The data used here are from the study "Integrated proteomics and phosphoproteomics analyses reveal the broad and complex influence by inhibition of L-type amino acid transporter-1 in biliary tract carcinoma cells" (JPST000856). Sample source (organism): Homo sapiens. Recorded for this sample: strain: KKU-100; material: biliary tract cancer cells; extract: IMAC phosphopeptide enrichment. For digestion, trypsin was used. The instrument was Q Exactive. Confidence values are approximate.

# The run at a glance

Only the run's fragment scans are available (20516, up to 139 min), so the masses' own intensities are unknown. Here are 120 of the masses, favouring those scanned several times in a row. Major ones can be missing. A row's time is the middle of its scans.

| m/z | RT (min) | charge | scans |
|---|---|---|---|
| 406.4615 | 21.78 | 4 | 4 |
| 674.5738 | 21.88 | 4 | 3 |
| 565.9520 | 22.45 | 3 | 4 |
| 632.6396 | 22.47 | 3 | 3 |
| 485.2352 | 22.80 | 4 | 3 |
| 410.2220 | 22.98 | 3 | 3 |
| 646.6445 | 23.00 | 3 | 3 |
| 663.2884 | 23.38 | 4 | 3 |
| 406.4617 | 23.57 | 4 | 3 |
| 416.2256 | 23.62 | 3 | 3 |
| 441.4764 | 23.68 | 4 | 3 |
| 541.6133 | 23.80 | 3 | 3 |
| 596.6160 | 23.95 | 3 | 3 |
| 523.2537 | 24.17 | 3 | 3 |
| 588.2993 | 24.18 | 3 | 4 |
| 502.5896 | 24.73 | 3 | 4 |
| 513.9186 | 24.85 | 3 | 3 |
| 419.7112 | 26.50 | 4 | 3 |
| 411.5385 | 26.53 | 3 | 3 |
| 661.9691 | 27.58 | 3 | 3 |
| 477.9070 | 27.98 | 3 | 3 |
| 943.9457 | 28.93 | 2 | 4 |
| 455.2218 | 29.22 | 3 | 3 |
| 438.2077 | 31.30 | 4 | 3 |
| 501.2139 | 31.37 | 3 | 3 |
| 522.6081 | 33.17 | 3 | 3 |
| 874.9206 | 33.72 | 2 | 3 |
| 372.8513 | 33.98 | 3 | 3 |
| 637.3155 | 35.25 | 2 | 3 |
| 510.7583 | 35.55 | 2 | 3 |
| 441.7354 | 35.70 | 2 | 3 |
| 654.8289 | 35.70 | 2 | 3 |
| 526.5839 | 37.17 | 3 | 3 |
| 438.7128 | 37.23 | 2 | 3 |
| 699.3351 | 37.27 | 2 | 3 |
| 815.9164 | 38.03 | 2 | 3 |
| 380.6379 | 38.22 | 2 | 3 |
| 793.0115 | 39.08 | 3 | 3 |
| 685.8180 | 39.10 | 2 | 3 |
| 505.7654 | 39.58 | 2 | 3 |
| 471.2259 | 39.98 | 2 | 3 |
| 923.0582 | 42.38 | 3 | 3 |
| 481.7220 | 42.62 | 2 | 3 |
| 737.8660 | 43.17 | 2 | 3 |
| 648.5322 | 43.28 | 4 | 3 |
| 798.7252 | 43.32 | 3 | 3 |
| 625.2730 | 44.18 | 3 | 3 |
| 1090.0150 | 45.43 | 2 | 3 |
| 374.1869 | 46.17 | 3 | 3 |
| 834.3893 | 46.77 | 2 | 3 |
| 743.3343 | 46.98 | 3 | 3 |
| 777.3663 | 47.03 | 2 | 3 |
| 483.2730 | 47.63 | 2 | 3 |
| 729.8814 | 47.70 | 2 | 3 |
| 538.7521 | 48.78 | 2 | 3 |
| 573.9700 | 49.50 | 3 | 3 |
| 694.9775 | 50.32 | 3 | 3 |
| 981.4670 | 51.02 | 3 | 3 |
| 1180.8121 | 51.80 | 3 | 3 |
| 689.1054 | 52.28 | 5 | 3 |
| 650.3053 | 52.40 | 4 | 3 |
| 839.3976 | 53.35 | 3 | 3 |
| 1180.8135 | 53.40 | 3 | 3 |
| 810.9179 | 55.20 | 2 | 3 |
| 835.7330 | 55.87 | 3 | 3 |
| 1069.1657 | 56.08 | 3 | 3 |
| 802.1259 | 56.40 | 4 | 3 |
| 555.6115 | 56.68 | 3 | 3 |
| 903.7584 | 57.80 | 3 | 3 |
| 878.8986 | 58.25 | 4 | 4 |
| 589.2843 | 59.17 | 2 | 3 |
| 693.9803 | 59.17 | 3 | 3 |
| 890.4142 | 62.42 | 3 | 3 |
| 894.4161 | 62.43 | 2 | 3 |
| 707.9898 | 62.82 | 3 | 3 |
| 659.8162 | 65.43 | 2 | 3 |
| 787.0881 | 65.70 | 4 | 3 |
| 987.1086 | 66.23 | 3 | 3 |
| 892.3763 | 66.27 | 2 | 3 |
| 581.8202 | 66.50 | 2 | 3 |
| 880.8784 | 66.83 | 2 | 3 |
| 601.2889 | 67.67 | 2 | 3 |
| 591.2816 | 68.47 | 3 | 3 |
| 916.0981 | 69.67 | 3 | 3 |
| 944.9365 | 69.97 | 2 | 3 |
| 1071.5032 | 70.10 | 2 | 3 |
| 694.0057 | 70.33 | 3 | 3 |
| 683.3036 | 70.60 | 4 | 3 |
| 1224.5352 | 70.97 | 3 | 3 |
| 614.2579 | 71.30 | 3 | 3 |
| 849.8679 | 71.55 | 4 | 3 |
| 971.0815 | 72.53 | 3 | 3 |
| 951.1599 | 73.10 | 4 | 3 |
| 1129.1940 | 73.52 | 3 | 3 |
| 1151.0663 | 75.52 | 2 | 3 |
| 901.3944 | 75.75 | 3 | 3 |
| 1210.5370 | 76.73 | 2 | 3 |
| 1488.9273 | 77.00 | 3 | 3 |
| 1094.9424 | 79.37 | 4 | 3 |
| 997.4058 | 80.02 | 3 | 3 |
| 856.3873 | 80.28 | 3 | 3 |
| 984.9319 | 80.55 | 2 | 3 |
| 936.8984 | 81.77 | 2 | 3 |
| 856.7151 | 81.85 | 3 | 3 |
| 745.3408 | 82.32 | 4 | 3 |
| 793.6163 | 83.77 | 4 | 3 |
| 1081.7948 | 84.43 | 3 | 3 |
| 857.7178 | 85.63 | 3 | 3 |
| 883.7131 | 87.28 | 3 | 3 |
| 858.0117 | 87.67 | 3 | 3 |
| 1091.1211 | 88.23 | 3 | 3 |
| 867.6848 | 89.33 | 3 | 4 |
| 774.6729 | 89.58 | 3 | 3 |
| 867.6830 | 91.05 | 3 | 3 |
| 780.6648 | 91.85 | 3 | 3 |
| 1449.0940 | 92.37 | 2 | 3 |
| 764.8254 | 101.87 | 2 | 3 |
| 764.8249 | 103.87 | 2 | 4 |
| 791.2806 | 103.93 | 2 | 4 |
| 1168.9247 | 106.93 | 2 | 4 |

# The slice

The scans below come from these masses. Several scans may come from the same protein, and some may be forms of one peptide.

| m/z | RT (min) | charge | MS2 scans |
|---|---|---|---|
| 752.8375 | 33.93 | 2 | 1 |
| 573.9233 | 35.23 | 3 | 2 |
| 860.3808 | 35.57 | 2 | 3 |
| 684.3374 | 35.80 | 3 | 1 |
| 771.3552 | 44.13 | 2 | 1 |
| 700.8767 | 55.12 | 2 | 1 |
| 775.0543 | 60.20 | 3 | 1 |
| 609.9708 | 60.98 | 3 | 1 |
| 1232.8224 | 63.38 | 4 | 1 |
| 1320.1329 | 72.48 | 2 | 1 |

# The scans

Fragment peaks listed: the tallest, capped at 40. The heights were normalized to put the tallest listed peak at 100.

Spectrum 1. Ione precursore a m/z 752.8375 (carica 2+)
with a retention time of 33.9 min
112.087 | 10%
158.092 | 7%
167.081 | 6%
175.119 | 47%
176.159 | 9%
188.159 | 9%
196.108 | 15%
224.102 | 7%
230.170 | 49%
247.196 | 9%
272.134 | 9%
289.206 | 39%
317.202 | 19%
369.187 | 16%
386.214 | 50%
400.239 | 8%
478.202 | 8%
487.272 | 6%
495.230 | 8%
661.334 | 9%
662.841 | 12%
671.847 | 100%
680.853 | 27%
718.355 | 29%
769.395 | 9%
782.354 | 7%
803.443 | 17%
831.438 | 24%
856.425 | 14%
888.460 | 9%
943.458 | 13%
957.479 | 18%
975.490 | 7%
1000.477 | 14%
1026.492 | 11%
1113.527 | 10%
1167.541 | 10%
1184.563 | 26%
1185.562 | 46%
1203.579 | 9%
Sequence: [TMT6plex]-SM[Oxidation]SSSGLGS[Phospho]PNR (confidence 0.95)
Source protein: CCR4-NOT transcription complex subunit 2 (CNOT2, Q9NZN8)
Peak labels:
112.087 R-NH3 immonium
158.092 y1-NH3
175.119 y1
230.170 tag ion
272.134 y2-NH3
289.206 a1
317.202 b1
369.187 y3-NH3
386.214 y3
400.239 b2-CH4SO
487.272 b3-CH4SO
661.334 b5-CH4SO
718.355 b6-CH4SO
769.395 y8-H3PO4
782.354 b6
831.438 b7-CH4SO
856.425 y9-H3PO4
888.460 b8-CH4SO
943.458 y10-H3PO4

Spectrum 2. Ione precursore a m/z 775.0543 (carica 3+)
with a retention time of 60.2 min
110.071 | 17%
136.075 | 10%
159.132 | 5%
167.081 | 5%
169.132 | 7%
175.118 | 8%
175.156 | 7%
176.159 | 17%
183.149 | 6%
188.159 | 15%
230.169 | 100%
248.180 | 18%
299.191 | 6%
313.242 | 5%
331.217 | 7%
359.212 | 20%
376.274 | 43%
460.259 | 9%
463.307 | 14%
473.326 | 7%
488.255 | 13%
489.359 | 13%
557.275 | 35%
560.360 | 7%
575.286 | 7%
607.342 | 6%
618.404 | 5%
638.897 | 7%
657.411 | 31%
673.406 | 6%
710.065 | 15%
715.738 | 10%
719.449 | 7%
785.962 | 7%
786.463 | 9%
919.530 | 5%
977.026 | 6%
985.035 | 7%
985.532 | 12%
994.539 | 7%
Sequence: [TMT6plex]-EES[Phospho]PQS[Phospho]K[TMT6plex]AETELK[TMT6plex] (confidence 0.99)
Source protein: Protein 4.1 (EPB41, P11171)
Peak labels:
230.169 tag ion
331.217 a1
359.212 b1
376.274 y1
488.255 b2
489.359 y2
557.275 b3-H3PO4
618.404 y3
638.897 y7++
673.406 y8-H3PO4++
719.449 y4
785.962 y10-H3PO4++
786.463 y10-H3PO4++ isotope
919.530 y6

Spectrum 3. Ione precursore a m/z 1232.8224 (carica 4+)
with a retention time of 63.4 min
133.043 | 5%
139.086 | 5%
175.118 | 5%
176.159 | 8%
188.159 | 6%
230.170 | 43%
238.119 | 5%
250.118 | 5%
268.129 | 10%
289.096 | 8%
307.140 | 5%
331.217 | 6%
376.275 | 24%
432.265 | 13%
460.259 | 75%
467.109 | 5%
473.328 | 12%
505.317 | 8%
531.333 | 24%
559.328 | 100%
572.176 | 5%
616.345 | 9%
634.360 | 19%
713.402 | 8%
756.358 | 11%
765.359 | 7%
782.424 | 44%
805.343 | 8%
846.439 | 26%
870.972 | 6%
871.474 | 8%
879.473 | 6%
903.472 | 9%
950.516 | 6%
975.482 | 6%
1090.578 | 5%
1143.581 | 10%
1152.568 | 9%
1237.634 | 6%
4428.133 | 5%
Sequence: [TMT6plex]-TEVPGS[Phospho]PAGTEGNC[Carbamidomethyl]QEATGPSTVDTQNEPLDM[Oxidation]K[TMT6plex]EPDEEK[TMT6plex] (confidence 0.90)
Source protein: Leucine-rich repeat flightless-interacting protein 1 (LRRFIP1, Q32MZ4)
Peak labels:
133.043 C(cam) immonium
230.170 tag ion
289.096 int(C[Carbamidomethyl]Q)
331.217 b1
376.275 y1
432.265 a2
460.259 b2
505.317 y2
531.333 a3
559.328 b3
616.345 y3-H2O
634.360 y3
713.402 b5
782.424 b6-H3PO4
846.439 y5
879.473 b7-H3PO4
950.516 b8-H3PO4
975.482 y6
1237.634 b11-H3PO4

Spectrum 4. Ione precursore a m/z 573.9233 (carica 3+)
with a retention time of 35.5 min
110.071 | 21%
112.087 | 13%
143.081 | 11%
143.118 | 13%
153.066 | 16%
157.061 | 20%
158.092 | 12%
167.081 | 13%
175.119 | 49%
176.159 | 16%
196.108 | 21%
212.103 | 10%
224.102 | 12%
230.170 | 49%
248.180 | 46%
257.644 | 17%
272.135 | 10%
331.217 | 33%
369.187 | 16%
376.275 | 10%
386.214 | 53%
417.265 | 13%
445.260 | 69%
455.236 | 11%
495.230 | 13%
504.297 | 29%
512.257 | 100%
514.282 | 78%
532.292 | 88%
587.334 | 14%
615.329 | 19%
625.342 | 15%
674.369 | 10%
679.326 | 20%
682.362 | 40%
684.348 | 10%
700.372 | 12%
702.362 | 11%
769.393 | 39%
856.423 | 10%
Against scan 1, the neutral mass is about 215.09 Da heavier. The peaks in common include scan 1's y1 and y3. Shifted by that mass: scan 1's b1 to 532.292 (b3 here).
Sequence: [TMT6plex]-TNSM[Oxidation]SSSGLGS[Phospho]PNR (confidence 0.99)
Source protein: CCR4-NOT transcription complex subunit 2 (CNOT2, Q9NZN8)
Peak labels:
112.087 R-NH3 immonium
158.092 y1-NH3
175.119 y1
212.103 int(PN)
230.170 tag ion
272.135 y2-NH3
331.217 b1
369.187 y3-NH3
386.214 y3
417.265 a2
445.260 b2
455.236 y4-H3PO4
504.297 a3
512.257 y5-H3PO4
514.282 b3-H2O
532.292 b3
615.329 b4-CH4SO
625.342 y6-H3PO4
679.326 b4
682.362 y7-H3PO4
702.362 b5-CH4SO
769.393 y8-H3PO4
856.423 y9-H3PO4

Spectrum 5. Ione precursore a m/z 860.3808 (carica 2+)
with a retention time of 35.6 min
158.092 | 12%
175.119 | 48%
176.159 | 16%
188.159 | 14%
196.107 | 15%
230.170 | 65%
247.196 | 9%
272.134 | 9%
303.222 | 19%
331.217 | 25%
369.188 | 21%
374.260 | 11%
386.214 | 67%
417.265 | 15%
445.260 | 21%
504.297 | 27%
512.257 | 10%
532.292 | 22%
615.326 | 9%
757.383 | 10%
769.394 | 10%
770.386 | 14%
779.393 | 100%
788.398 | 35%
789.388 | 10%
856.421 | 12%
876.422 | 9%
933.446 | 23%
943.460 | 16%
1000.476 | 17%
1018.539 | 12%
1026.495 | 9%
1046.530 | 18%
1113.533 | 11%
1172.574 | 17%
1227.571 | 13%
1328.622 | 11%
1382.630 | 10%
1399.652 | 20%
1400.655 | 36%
Same neutral mass as scan 4, in a different charge state and at about the same time. The peaks in common include that scan's b1, b2, b3, y1 and y3.
Sequence: [TMT6plex]-TNSM[Oxidation]SSSGLGS[Phospho]PNR (confidence 0.95)
Source protein: CCR4-NOT transcription complex subunit 2 (CNOT2, Q9NZN8)
Peak labels:
158.092 y1-NH3
175.119 y1
230.170 tag ion
272.134 y2-NH3
303.222 a1
331.217 b1
369.188 y3-NH3
386.214 y3
417.265 a2
445.260 b2
504.297 a3
512.257 y5-H3PO4
532.292 b3
615.326 b4-CH4SO
769.394 y8-H3PO4
789.388 b6-CH4SO
856.421 y9-H3PO4
876.422 b7-CH4SO
933.446 b8-CH4SO
943.460 y10-H3PO4
1046.530 b9-CH4SO

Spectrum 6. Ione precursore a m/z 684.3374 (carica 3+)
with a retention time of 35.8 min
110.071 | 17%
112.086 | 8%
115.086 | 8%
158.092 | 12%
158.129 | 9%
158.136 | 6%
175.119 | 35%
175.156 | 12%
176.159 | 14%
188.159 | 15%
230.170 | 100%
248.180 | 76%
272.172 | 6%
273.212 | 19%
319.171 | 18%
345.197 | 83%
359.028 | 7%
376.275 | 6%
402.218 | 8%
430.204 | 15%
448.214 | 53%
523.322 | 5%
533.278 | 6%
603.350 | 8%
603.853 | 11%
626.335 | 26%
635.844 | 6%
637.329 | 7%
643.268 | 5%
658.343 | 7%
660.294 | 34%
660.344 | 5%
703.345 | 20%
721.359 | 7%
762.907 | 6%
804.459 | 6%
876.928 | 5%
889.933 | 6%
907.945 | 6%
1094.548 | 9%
Sequence: [TMT6plex]-NTSTS[Phospho]PHK[TMT6plex]PDEGSR (confidence 0.55); [TMT6plex]-NT[Phospho]STSPHK[TMT6plex]PDEGSR (confidence 0.15); [TMT6plex]-NTS[Phospho]TSPHK[TMT6plex]PDEGSR (confidence 0.15); [TMT6plex]-NTST[Phospho]SPHK[TMT6plex]PDEGSR (confidence 0.05)
Source protein: Transcription factor SOX-6 (SOX6, P35712)
Peak labels, assuming the first:
110.071 H immonium
112.086 R-NH3 immonium
158.092 y1-NH3
175.119 y1
230.170 tag ion
319.171 y3
430.204 y4-H2O
448.214 y4
626.335 y9++
643.268 y6-NH3
660.294 y6
804.459 int(PHK[TMT6plex]PD)

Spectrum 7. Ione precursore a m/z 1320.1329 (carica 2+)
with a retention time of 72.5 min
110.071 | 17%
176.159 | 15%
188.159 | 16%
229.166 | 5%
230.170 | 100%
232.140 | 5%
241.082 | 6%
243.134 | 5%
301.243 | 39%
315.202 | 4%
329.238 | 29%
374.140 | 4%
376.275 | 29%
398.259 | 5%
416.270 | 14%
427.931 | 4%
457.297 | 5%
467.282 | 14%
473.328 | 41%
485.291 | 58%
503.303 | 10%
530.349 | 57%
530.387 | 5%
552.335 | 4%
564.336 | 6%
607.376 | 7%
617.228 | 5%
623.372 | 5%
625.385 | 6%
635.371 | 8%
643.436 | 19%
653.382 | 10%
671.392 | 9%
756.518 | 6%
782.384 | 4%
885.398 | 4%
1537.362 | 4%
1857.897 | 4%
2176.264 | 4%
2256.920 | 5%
Sequence: [TMT6plex]-VSS[Phospho]PAPM[Oxidation]EGGEEEEELLGPK[TMT6plex] (confidence 0.90)
Source protein: AT-rich interactive domain-containing protein 1A (ARID1A, O14497)
Peak labels:
230.170 tag ion
243.134 int(EL)
301.243 a1
329.238 b1
374.140 int(PM[Oxidation]E)
376.275 y1
398.259 b2-H2O
416.270 b2
473.328 y2
485.291 b3-H3PO4
530.349 y3
643.436 y4
653.382 b5-H3PO4
756.518 y5

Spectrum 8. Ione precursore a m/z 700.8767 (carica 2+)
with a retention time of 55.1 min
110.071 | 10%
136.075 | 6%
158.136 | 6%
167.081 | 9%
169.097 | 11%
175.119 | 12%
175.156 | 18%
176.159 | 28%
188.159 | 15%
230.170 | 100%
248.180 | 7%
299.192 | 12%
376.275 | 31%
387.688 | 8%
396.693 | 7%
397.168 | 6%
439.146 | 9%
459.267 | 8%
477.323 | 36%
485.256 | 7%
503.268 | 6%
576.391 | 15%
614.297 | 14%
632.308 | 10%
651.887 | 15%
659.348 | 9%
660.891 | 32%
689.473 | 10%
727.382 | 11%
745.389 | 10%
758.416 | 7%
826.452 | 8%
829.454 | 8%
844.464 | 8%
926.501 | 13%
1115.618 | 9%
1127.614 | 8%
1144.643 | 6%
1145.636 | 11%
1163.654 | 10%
Sequence: [TMT6plex]-S[Phospho]EGLEISK[TMT6plex] (confidence 0.90); [TMT6plex]-S[Phospho]EGELISK[TMT6plex] (confidence 0.05)
Source protein: Alpha-1,3-mannosyl-glycoprotein 4-beta-N-acetylglucosaminyltransferase A (MGAT4A, Q9UM21)
Peak labels, assuming the first:
230.170 tag ion
376.275 y1
397.168 b1
485.256 b3-H3PO4
576.391 y3
651.887 prec-H3PO4++
727.382 b5-H3PO4

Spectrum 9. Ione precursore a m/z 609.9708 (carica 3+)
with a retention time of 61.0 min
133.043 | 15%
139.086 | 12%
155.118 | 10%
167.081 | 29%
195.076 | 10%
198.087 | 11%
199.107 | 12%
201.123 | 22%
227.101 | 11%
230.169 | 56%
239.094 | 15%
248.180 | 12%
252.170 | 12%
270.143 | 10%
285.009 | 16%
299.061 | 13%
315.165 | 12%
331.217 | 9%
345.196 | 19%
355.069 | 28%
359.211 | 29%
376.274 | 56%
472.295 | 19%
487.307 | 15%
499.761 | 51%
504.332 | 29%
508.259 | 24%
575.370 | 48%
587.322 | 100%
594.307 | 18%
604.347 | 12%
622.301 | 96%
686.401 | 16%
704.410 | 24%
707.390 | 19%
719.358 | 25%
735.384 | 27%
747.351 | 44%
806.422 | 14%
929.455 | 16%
Sequence: [TMT6plex]-EIDC[Carbamidomethyl]LS[Phospho]PEAQK[TMT6plex] (confidence 0.99)
Source protein: Leucine-rich repeat flightless-interacting protein 1 (LRRFIP1, Q32MZ4)
Peak labels:
133.043 C(cam) immonium
230.169 tag ion
331.217 a1
359.211 b1
376.274 y1
472.295 b2
487.307 y2-NH3
504.332 y2
575.370 y3
587.322 b3
686.401 y4-H2O
704.410 y4
719.358 a4
747.351 b4
929.455 b6-H3PO4

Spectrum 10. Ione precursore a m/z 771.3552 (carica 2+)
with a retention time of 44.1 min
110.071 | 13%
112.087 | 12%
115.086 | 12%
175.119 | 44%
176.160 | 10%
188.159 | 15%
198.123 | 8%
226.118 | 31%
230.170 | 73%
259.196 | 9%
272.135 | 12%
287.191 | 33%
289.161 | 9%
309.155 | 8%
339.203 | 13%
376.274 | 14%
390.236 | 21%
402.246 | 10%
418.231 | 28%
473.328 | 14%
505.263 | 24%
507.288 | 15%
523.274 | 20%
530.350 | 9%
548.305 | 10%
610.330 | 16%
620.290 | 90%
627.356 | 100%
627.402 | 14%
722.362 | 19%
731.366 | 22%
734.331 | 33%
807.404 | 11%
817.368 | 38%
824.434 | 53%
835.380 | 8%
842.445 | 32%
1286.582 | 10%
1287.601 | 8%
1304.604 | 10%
Sequence: [TMT6plex]-GMSNNT[Phospho]PQLNR with an M+1 precursor (confidence 0.45); [TMT6plex]-GMS[Phospho]N[Deamidated]NTPQLNR (confidence 0.40)
Source protein: CCR4-NOT transcription complex subunit 2 (CNOT2, Q9NZN8)
Peak labels, assuming the first:
112.087 R-NH3 immonium
175.119 y1
230.170 tag ion
259.196 a1
272.135 y2-NH3
287.191 b1
289.161 y2
339.203 int(PQL)
390.236 a2
402.246 y3
418.231 b2
505.263 b3
610.330 y5-NH3
627.356 y5
824.434 y7-H3PO4

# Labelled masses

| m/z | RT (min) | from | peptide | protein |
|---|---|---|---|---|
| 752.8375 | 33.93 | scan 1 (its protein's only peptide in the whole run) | [TMT6plex]-SM[Oxidation]SSSGLGS[Phospho]PNR | CNOT2 (rests on one peptide) |
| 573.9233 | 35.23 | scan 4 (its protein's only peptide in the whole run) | [TMT6plex]-TNSM[Oxidation]SSSGLGS[Phospho]PNR | CNOT2 (rests on one peptide) |
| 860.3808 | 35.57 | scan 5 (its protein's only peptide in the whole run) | [TMT6plex]-TNSM[Oxidation]SSSGLGS[Phospho]PNR | CNOT2 (rests on one peptide) |
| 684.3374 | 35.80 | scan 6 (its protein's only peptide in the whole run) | [TMT6plex]-NTSTS[Phospho]PHK[TMT6plex]PDEGSR (site uncertain) | SOX6 (rests on one peptide) |
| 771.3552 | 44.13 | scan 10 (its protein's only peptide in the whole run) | [TMT6plex]-GMSNNT[Phospho]PQLNR with an M+1 precursor (modification uncertain) | CNOT2 (rests on one peptide) |
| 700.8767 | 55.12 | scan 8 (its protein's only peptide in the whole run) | [TMT6plex]-S[Phospho]EGLEISK[TMT6plex] | MGAT4A (rests on one peptide) |
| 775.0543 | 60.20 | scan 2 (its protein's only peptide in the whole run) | [TMT6plex]-EES[Phospho]PQS[Phospho]K[TMT6plex]AETELK[TMT6plex] | EPB41 (rests on one peptide) |
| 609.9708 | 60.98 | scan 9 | [TMT6plex]-EIDC[Carbamidomethyl]LS[Phospho]PEAQK[TMT6plex] | LRRFIP1 |
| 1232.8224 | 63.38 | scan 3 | [TMT6plex]-TEVPGS[Phospho]PAGTEGNC[Carbamidomethyl]QEATGPSTVDTQNEPLDM[Oxidation]K[TMT6plex]EPDEEK[TMT6plex] | LRRFIP1 |
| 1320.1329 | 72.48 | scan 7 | [TMT6plex]-VSS[Phospho]PAPM[Oxidation]EGGEEEEELLGPK[TMT6plex] | ARID1A |

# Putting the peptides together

- Scans 1, 4, 5 and 10: 3 peptides of CCR4-NOT transcription complex subunit 2 (CNOT2, Q9NZN8). These scans cover residues 88-98 and 155-168 of its 540 residues.
- Scans 3 and 9: 2 peptides of Leucine-rich repeat flightless-interacting protein 1 (LRRFIP1, Q32MZ4). These scans cover residues 11-21 and 516-554 of its 808 residues.